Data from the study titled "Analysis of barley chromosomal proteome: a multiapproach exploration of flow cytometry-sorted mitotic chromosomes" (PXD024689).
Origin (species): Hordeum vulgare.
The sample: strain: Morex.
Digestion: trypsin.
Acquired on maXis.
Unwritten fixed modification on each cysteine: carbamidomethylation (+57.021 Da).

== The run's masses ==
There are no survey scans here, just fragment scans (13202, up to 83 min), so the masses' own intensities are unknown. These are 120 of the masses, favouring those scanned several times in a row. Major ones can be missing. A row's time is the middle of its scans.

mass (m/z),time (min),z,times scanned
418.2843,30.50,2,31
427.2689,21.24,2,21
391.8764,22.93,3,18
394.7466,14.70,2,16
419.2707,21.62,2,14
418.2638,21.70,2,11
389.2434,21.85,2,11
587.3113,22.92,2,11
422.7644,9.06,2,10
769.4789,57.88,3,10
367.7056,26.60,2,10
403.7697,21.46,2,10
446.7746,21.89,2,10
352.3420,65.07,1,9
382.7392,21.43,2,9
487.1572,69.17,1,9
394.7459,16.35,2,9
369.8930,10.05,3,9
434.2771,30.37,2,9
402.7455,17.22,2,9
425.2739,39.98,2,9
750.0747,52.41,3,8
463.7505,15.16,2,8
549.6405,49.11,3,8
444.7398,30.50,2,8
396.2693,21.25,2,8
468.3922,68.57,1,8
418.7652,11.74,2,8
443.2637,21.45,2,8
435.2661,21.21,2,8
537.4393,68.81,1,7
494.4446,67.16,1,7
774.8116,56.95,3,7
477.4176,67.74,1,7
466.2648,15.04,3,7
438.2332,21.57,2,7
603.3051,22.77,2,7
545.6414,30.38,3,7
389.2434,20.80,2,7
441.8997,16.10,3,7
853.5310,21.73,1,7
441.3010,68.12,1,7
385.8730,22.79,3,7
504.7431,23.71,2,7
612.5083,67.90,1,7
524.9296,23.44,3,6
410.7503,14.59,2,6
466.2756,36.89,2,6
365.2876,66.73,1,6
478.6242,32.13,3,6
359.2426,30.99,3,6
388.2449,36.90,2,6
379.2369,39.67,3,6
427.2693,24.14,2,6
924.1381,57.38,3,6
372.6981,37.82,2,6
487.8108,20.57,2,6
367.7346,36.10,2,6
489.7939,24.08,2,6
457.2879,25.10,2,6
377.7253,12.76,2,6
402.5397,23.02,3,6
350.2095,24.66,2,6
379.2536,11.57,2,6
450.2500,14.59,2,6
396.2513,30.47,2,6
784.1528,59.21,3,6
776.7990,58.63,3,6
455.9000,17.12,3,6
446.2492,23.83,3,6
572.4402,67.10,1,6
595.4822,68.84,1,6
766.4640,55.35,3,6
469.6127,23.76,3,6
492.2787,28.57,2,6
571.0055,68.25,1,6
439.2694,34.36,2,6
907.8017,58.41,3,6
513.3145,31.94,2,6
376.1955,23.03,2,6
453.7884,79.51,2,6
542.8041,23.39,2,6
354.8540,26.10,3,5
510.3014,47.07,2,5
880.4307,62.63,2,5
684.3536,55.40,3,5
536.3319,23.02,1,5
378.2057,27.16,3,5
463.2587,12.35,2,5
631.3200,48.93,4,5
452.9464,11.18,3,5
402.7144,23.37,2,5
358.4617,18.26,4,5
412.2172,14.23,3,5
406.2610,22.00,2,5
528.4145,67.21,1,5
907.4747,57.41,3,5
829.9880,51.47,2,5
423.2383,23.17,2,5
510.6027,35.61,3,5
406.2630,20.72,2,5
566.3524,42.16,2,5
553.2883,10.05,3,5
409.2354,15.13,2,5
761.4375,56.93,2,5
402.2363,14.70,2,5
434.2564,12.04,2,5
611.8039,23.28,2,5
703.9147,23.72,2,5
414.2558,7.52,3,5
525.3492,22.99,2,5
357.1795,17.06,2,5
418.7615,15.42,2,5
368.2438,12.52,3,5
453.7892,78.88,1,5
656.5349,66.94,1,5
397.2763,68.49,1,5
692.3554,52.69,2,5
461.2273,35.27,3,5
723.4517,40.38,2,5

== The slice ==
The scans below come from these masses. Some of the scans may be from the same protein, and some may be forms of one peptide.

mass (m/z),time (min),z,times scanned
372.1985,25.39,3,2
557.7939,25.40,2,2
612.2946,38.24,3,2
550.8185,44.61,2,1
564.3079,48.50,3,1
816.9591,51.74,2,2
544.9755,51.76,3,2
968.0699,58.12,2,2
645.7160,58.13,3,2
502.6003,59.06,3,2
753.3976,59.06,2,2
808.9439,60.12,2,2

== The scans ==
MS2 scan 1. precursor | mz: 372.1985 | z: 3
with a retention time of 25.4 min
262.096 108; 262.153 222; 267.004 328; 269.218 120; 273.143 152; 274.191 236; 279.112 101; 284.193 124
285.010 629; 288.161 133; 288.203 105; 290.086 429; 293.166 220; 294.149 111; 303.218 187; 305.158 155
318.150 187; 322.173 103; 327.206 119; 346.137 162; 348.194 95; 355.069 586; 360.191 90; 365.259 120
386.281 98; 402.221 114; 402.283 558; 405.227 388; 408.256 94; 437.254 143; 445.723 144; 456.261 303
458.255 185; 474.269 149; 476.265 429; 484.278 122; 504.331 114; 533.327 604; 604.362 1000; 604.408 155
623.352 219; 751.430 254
Likeliest peptide: FTDFAMVRK (0.99)
From: Dynamin-related protein 5A (LOC123449719, A0A8I6X6U8)
Fragment matches: [(303.218, "y(2)"), (346.137, "b(3)-H2O"), (402.283, "y(3)"), (458.255, "internal-AMVR"), (533.327, "y(4)"), (604.362, "y(5)"), (751.430, "y(6)")]

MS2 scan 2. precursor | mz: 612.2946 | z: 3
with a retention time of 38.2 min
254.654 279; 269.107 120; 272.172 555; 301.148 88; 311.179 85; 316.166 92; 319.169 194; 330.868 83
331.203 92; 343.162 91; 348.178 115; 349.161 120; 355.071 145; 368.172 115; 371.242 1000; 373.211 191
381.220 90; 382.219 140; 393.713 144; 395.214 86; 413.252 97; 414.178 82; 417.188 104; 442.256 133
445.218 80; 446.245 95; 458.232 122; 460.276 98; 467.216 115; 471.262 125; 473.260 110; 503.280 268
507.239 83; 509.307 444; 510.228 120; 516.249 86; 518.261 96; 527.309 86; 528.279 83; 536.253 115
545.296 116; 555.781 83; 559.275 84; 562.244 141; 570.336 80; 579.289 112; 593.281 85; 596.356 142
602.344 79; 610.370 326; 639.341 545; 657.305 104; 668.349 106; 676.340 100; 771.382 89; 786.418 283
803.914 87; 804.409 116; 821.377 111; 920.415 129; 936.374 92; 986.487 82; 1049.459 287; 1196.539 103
Likeliest peptide: IDGDREYAEFMHVPR (0.99)
From: Dynamin-related protein 5A (LOC123449719, A0A8I6X6U8)
Fragment matches: [(254.654, "y(4)(2+)"), (272.172, "y(2)"), (371.242, "y(3)"), (393.713, "y(6)(2+)"), (458.232, "y(7)(2+)"), (536.253, "y(13)(3+)"), (639.341, "y(5)"), (786.418, "y(6)"), (920.415, "b(8)"), (986.487, "y(8)"), (1049.459, "b(9)"), (1196.539, "b(10)")]

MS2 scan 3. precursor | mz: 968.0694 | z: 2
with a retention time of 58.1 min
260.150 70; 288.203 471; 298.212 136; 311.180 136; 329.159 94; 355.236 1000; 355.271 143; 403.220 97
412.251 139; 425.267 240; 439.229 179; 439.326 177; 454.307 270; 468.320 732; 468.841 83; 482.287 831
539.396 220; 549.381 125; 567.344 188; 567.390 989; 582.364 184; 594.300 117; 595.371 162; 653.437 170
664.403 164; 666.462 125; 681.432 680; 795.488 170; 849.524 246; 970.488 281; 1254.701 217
Likeliest peptide: LLQLVNPAYQSLLGHLR (0.99)
From: Protein ROOT HAIR DEFECTIVE 3 homolog (LOC123443749, A0A8I6XYU0)
Fragment matches: [(288.203, "y(2)"), (355.236, "b(3)"), (425.267, "y(3)"), (454.307, "internal-LQLV"), (468.320, "b(4)"), (482.287, "y(4)"), (539.396, "a(5)"), (549.381, "b(5)-H2O"), (567.390, "b(5)"), (595.371, "y(5)"), (653.437, "a(6)"), (664.403, "b(6)-NH3"), (681.432, "b(6)"), (795.488, "y(7)"), (849.524, "b(8)"), (1254.701, "y(11)")]

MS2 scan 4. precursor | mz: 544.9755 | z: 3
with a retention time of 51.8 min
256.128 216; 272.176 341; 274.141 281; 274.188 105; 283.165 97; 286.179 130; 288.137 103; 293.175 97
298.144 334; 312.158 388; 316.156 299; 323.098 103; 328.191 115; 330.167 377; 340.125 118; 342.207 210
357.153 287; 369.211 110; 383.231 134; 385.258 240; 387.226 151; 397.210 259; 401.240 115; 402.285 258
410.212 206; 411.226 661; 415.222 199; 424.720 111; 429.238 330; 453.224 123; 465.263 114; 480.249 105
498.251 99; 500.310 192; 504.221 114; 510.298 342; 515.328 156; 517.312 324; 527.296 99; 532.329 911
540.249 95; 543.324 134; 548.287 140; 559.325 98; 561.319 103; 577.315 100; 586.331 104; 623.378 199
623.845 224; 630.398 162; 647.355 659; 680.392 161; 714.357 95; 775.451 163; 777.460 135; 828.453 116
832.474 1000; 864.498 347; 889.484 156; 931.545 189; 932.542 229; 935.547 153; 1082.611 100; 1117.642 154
Likeliest peptide: SSVLESVVGKDFLPR (0.99)
From: Dynamin-related protein 5A (LOC123449719, A0A8I6X6U8)
Fragment matches: [(256.128, "b(3)-H2O"), (272.176, "y(2)"), (274.141, "b(3)"), (286.179, "internal-SVV"), (312.158, "internal-LES-H2O"), (330.167, "internal-LES"), (342.207, "internal-VLE"), (385.258, "y(3)"), (387.226, "b(4)"), (415.222, "internal-ESVV"), (429.238, "internal-SVLE"), (532.329, "y(4)"), (559.325, "y(10)(2+)"), (623.845, "y(11)(2+)"), (647.355, "y(5)"), (680.392, "y(12)(2+)"), (775.451, "y(6)"), (832.474, "y(7)"), (931.545, "y(8)"), (1117.642, "y(10)")]

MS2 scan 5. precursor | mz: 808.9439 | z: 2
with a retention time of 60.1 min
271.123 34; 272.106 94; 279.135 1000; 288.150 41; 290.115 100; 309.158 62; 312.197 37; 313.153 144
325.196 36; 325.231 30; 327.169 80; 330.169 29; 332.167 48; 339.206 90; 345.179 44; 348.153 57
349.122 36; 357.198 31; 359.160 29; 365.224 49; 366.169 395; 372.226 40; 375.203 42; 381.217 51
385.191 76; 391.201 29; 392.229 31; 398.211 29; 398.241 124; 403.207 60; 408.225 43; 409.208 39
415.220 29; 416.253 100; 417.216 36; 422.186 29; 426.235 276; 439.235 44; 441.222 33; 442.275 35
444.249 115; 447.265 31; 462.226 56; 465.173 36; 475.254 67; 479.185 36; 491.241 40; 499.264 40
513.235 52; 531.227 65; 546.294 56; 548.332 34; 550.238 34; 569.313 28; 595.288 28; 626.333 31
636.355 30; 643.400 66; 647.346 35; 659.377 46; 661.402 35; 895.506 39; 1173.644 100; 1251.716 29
Likeliest peptide: GISSVPIHLSIFSPY (0.60)
From: Dynamin-related protein 5A (LOC123449719, A0A8I6X6U8), if the peptide is right
Fragment matches: [(279.135, "y(2)"), (327.169, "b(4)-H2O"), (345.179, "b(4)"), (348.153, "y(3)-H2O"), (366.169, "y(3)"), (416.253, "a(5)"), (426.235, "b(5)-H2O"), (444.249, "b(5)"), (513.235, "y(4)"), (626.333, "y(5)"), (661.402, "internal-PIHLSI"), (1173.644, "y(10)"), (1251.716, "b(12)")]

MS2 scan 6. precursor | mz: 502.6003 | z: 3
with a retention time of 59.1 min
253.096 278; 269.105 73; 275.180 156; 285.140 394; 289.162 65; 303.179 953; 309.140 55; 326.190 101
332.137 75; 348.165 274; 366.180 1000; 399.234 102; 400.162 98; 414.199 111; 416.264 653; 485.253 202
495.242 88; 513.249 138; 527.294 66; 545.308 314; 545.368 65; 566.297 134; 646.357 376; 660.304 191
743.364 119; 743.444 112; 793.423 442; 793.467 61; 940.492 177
Likeliest peptide: SLLDHFFTELGAR (0.99)
From: Dynamin-related protein 5A (LOC123449719, A0A8I6X6U8)
Fragment matches: [(253.096, "internal-DH"), (303.179, "y(3)"), (366.180, "internal-LDH"), (399.234, "y(4)-NH3"), (400.162, "internal-DHF"), (416.264, "y(4)"), (513.249, "internal-LDHF"), (527.294, "y(5)-H2O"), (545.308, "y(5)"), (566.297, "b(5)"), (646.357, "y(6)"), (793.423, "y(7)"), (940.492, "y(8)")]

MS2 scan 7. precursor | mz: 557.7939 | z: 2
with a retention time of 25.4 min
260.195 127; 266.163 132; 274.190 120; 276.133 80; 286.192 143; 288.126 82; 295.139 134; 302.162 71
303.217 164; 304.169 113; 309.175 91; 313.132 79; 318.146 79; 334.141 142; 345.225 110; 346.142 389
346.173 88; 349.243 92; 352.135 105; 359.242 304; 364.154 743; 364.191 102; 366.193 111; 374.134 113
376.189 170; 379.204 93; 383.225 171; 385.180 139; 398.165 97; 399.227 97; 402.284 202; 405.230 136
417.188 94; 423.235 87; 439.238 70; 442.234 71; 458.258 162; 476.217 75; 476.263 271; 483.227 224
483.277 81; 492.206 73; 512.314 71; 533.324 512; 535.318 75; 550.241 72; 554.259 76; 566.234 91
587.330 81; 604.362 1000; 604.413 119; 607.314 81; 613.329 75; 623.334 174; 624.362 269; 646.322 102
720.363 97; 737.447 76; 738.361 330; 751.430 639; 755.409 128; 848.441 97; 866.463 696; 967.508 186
The same neutral mass as scan 1, at another charge and at about the same time. Shared peaks include that scan's y(2), y(3), y(4), y(5) and y(6).
Likeliest peptide: FTDFAMVRK (0.99)
From: Dynamin-related protein 5A (LOC123449719, A0A8I6X6U8)
Fragment matches: [(286.192, "y(2)-NH3"), (303.217, "y(2)"), (334.141, "internal-DFA"), (346.142, "b(3)-H2O"), (364.154, "b(3)"), (402.284, "y(3)"), (458.258, "internal-AMVR"), (476.217, "b(8)-NH3(2+)"), (533.324, "y(4)"), (587.330, "y(5)-NH3"), (604.362, "y(5)"), (751.430, "y(6)"), (848.441, "y(7)-H2O"), (866.463, "y(7)"), (967.508, "y(8)")]

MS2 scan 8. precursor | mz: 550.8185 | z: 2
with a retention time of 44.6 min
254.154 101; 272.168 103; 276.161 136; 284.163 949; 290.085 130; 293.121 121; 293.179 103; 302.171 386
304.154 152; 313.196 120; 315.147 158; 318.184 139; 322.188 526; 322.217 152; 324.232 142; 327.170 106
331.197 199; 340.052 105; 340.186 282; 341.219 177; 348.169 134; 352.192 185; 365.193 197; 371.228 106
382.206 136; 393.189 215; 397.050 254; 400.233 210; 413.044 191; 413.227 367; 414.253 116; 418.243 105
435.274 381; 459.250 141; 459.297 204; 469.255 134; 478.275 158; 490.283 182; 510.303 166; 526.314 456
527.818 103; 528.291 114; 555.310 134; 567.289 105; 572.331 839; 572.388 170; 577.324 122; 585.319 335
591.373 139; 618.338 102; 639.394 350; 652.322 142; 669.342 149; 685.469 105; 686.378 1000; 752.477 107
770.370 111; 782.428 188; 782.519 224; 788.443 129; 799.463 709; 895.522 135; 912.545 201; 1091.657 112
Likeliest peptide: STLLNHLFR (0.99)
From: Protein ROOT HAIR DEFECTIVE 3 homolog (LOC123443749, A0A8I6XYU0)
Fragment matches: [(284.163, "b(3)-H2O"), (302.171, "b(3)"), (322.188, "y(2)"), (341.219, "internal-LLN"), (365.193, "internal-LNH"), (400.233, "y(6)(2+)"), (418.243, "y(3)-NH3"), (435.274, "y(3)"), (478.275, "internal-LLNH"), (555.310, "y(4)-NH3"), (572.331, "y(4)"), (669.342, "y(5)-NH3"), (686.378, "y(5)"), (782.428, "y(6)-NH3"), (799.463, "y(6)"), (895.522, "y(7)-NH3"), (912.545, "y(7)")]
Probable co-eluting peptide: SLVEKPELLLLHTR (3+, m/z 550.00): y(3) 413.227, y(4) 526.314, y(5) 639.394, y(6) 752.477, y(9) 1091.657

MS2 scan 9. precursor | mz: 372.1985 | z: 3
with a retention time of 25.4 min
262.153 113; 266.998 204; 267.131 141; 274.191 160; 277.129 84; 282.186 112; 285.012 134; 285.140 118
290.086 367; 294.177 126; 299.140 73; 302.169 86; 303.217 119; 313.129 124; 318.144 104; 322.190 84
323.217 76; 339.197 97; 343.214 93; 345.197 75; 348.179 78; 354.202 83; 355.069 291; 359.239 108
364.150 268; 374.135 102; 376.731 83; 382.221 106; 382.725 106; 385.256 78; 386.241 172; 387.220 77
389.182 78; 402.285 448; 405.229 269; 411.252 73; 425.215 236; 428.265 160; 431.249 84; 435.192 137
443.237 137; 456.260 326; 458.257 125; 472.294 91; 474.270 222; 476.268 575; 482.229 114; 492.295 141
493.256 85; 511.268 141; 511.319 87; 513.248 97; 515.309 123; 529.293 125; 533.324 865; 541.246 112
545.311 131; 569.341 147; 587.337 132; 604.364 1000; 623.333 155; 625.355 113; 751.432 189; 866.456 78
Same precursor as scan 1 and at about the same time. Shared peaks include scan 1's y(2), y(3), y(4), y(5) and y(6).
Likeliest peptide: FTDFAMVRK (0.99)
From: Dynamin-related protein 5A (LOC123449719, A0A8I6X6U8)
Fragment matches: [(294.177, "y(5)-NH3(2+)"), (303.217, "y(2)"), (364.150, "b(3)"), (385.256, "y(3)-NH3"), (387.220, "internal-MVR"), (402.285, "y(3)"), (425.215, "y(7)-NH3(2+)"), (435.192, "internal-TDFA"), (458.257, "internal-AMVR"), (533.324, "y(4)"), (587.337, "y(5)-NH3"), (604.364, "y(5)"), (751.432, "y(6)"), (866.456, "y(7)")]

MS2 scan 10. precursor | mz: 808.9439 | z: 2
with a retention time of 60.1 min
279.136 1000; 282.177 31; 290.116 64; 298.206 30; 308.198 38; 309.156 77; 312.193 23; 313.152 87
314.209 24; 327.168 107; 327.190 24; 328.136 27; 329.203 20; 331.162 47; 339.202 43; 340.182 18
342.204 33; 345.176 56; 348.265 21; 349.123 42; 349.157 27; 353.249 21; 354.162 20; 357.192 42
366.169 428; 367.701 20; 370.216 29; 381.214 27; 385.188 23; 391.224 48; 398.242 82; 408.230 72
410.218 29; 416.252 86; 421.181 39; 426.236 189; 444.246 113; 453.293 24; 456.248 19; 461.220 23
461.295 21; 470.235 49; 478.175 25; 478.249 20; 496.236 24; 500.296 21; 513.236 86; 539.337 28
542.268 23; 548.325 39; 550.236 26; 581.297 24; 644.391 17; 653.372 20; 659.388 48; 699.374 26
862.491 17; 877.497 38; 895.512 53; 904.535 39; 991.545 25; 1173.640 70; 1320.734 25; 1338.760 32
Likeliest peptide: GISSVPIHLSIFSPY (0.99)
From: Dynamin-related protein 5A (LOC123449719, A0A8I6X6U8)
Fragment matches: [(279.136, "y(2)"), (314.209, "internal-LSI"), (327.168, "b(4)-H2O"), (345.176, "b(4)"), (366.169, "y(3)"), (416.252, "a(5)"), (426.236, "b(5)-H2O"), (444.246, "b(5)"), (513.236, "y(4)"), (548.325, "internal-PIHLS"), (904.535, "b(9)"), (991.545, "b(10)"), (1173.640, "y(10)"), (1320.734, "b(13)-H2O"), (1338.760, "b(13)")]

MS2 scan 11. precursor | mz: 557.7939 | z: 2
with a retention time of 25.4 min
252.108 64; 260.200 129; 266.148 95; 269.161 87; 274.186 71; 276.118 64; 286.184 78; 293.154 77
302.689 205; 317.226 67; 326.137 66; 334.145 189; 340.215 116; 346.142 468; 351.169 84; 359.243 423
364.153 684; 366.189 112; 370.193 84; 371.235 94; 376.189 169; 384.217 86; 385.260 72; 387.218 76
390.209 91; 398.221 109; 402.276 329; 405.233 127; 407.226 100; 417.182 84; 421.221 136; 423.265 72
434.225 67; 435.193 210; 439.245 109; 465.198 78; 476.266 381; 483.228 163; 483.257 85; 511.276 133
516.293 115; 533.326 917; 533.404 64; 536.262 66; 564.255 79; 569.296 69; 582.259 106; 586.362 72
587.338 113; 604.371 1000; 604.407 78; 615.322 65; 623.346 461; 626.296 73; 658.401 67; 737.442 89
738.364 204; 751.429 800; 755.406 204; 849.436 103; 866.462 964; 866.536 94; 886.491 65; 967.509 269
Same precursor as scan 7 and at about the same time. The peaks in common include that scan's b(3), y(4), y(5), y(6), y(7) and y(8).
Likeliest peptide: FTDFAMVRK (0.99)
From: Dynamin-related protein 5A (LOC123449719, A0A8I6X6U8)
Fragment matches: [(302.689, "y(5)(2+)"), (346.142, "b(3)-H2O"), (364.153, "b(3)"), (385.260, "y(3)-NH3"), (387.218, "internal-MVR"), (435.193, "internal-TDFA"), (516.293, "y(4)-NH3"), (533.326, "y(4)"), (564.255, "b(5)-H2O"), (582.259, "b(5)"), (587.338, "y(5)-NH3"), (604.371, "y(5)"), (751.429, "y(6)"), (849.436, "y(7)-NH3"), (866.462, "y(7)"), (967.509, "y(8)")]

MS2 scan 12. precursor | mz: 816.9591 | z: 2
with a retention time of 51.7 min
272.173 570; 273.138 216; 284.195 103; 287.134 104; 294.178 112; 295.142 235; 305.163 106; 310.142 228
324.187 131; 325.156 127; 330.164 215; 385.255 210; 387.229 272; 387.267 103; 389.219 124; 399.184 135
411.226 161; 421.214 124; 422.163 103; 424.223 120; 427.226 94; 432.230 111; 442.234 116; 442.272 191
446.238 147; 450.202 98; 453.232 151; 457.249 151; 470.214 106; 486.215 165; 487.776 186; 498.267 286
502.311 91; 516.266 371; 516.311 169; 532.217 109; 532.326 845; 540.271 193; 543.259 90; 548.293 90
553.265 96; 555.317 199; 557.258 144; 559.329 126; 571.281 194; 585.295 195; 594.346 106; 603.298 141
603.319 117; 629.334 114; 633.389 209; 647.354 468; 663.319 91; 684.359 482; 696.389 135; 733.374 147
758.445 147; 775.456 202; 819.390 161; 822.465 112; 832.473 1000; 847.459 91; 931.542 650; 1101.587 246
The same neutral mass as scan 4, in a different charge state and at about the same time. Shared peaks include scan 4's y(2), y(3), y(4), y(5), y(6), y(7), y(8) and y(10)(2+).
Likeliest peptide: SSVLESVVGKDFLPR (0.99)
From: Dynamin-related protein 5A (LOC123449719, A0A8I6X6U8)
Fragment matches: [(272.173, "y(2)"), (385.255, "y(3)"), (387.229, "b(4)"), (498.267, "b(5)-H2O"), (516.266, "b(5)"), (532.326, "y(4)"), (559.329, "y(10)(2+)"), (585.295, "b(6)-H2O"), (603.298, "b(6)"), (629.334, "y(5)-H2O"), (647.354, "y(5)"), (684.359, "b(7)-H2O"), (775.456, "y(6)"), (832.473, "y(7)"), (931.542, "y(8)"), (1101.587, "b(11)")]

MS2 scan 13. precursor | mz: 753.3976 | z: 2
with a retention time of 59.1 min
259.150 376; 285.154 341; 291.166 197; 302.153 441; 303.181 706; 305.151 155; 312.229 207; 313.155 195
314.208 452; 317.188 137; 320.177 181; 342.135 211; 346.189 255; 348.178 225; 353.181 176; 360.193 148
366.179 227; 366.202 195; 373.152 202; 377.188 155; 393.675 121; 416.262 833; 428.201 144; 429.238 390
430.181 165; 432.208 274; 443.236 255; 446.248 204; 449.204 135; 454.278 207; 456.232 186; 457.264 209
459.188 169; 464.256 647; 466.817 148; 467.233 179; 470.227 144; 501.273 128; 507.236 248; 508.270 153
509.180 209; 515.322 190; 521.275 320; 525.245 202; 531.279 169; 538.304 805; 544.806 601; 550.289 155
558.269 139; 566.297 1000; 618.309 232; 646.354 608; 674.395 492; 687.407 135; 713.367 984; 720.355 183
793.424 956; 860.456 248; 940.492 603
Same neutral mass as scan 6, at another charge and at about the same time. Shared peaks include that scan's b(5), y(3), y(4), y(6), y(7) and y(8).
Likeliest peptide: SLLDHFFTELGAR (0.99)
From: Dynamin-related protein 5A (LOC123449719, A0A8I6X6U8)
Fragment matches: [(303.181, "y(3)"), (314.208, "b(3)"), (348.178, "b(6)-H2O(2+)"), (366.179, "internal-LDH"), (416.262, "y(4)"), (429.238, "b(4)"), (432.208, "internal-HFF"), (538.304, "a(5)"), (566.297, "b(5)"), (646.354, "y(6)"), (713.367, "b(6)"), (793.424, "y(7)"), (940.492, "y(8)")]

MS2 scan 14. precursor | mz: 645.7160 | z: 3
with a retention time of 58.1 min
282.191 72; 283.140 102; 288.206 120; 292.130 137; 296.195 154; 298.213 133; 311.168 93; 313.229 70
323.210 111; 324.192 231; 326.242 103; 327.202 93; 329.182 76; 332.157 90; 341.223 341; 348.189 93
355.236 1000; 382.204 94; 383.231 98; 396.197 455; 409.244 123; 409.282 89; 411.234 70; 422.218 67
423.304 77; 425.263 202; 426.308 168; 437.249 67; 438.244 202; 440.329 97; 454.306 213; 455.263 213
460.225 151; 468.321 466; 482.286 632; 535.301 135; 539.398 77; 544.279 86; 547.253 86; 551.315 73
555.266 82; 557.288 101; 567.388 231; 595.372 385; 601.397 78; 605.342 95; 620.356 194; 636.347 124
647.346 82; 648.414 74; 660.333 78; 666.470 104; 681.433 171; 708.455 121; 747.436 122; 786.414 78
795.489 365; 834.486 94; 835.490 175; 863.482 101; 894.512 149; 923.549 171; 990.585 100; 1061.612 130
Same neutral mass as scan 3, at another charge and at about the same time. Shared peaks include that scan's b(4), b(5), b(6), y(2), y(3), y(4), y(5) and y(7).
Likeliest peptide: LLQLVNPAYQSLLGHLR (0.99)
From: Protein ROOT HAIR DEFECTIVE 3 homolog (LOC123443749, A0A8I6XYU0)
Fragment matches: [(283.140, "internal-NPA"), (288.206, "y(2)"), (327.202, "internal-LVN"), (329.182, "internal-QSL"), (341.223, "internal-QLV"), (355.236, "b(3)"), (425.263, "y(3)"), (440.329, "a(4)"), (454.306, "internal-LQLV"), (455.263, "internal-QLVN"), (460.225, "internal-PAYQ"), (468.321, "b(4)"), (482.286, "y(4)"), (535.301, "y(9)-NH3(2+)"), (539.398, "a(5)"), (547.253, "internal-PAYQS"), (567.388, "b(5)"), (595.372, "y(5)"), (681.433, "b(6)"), (708.455, "y(6)"), (795.489, "y(7)"), (923.549, "y(8)")]

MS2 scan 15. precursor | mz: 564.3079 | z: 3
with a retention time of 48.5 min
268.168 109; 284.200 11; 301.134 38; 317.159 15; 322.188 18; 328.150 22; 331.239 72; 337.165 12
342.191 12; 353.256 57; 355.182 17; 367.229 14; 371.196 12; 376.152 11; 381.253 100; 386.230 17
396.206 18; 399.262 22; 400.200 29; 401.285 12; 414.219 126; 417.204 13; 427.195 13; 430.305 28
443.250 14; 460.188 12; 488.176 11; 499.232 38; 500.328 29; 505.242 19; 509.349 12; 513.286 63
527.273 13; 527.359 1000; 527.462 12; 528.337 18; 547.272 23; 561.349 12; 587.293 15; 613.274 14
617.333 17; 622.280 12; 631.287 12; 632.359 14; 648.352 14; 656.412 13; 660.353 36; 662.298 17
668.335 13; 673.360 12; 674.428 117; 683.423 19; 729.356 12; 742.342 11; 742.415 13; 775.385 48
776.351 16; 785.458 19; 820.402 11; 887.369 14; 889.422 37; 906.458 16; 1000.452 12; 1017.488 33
Likeliest peptide: IYHVFDNQFPVAIK (0.99)
From: Dynamin-related protein 5A (LOC123449719, A0A8I6X6U8)
Fragment matches: [(268.168, "internal-PVA"), (284.200, "internal-VAI"), (301.134, "internal-YH"), (331.239, "y(3)"), (381.253, "internal-PVAI"), (396.206, "b(3)-H2O"), (400.200, "internal-YHV"), (414.219, "b(3)"), (430.305, "y(4)"), (499.232, "internal-HVFD"), (513.286, "b(4)"), (527.359, "y(5)"), (547.272, "internal-YHVF"), (632.359, "a(5)"), (660.353, "b(5)"), (674.428, "y(6)"), (775.385, "b(6)"), (785.458, "y(7)-NH3"), (889.422, "b(7)"), (1000.452, "b(8)-NH3"), (1017.488, "b(8)")]

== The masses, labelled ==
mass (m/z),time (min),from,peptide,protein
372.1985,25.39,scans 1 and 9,FTDFAMVRK,Dynamin-related protein 5A (A0A8I6X6U8)
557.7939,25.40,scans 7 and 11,FTDFAMVRK,Dynamin-related protein 5A (A0A8I6X6U8)
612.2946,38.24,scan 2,IDGDREYAEFMHVPR,Dynamin-related protein 5A (A0A8I6X6U8)
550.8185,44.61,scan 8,STLLNHLFR,Protein ROOT HAIR DEFECTIVE 3 homolog (A0A8I6XYU0)
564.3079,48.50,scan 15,IYHVFDNQFPVAIK,Dynamin-related protein 5A (A0A8I6X6U8)
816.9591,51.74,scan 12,SSVLESVVGKDFLPR,Dynamin-related protein 5A (A0A8I6X6U8)
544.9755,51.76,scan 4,SSVLESVVGKDFLPR,Dynamin-related protein 5A (A0A8I6X6U8)
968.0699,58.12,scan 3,LLQLVNPAYQSLLGHLR,Protein ROOT HAIR DEFECTIVE 3 homolog (A0A8I6XYU0)
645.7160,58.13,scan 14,LLQLVNPAYQSLLGHLR,Protein ROOT HAIR DEFECTIVE 3 homolog (A0A8I6XYU0)
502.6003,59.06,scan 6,SLLDHFFTELGAR,Dynamin-related protein 5A (A0A8I6X6U8)
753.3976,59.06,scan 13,SLLDHFFTELGAR,Dynamin-related protein 5A (A0A8I6X6U8)
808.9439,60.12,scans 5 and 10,GISSVPIHLSIFSPY,Dynamin-related protein 5A (A0A8I6X6U8)

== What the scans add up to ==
- Scans 1, 2, 4, 6, 7, 9, 10, 11, 12, 13 and 15: 6 peptides of Dynamin-related protein 5A (LOC123449719, A0A8I6X6U8). These scans cover residues 48-62, 79-93, 96-104, 119-133, 359-372 and 554-566 of its 609 residues. Scan 5 may belong here too.
- Scans 3, 8 and 14: 2 peptides of Protein ROOT HAIR DEFECTIVE 3 homolog (LOC123443749, A0A8I6XYU0). These scans cover residues 52-60 and 360-376 of its 804 residues.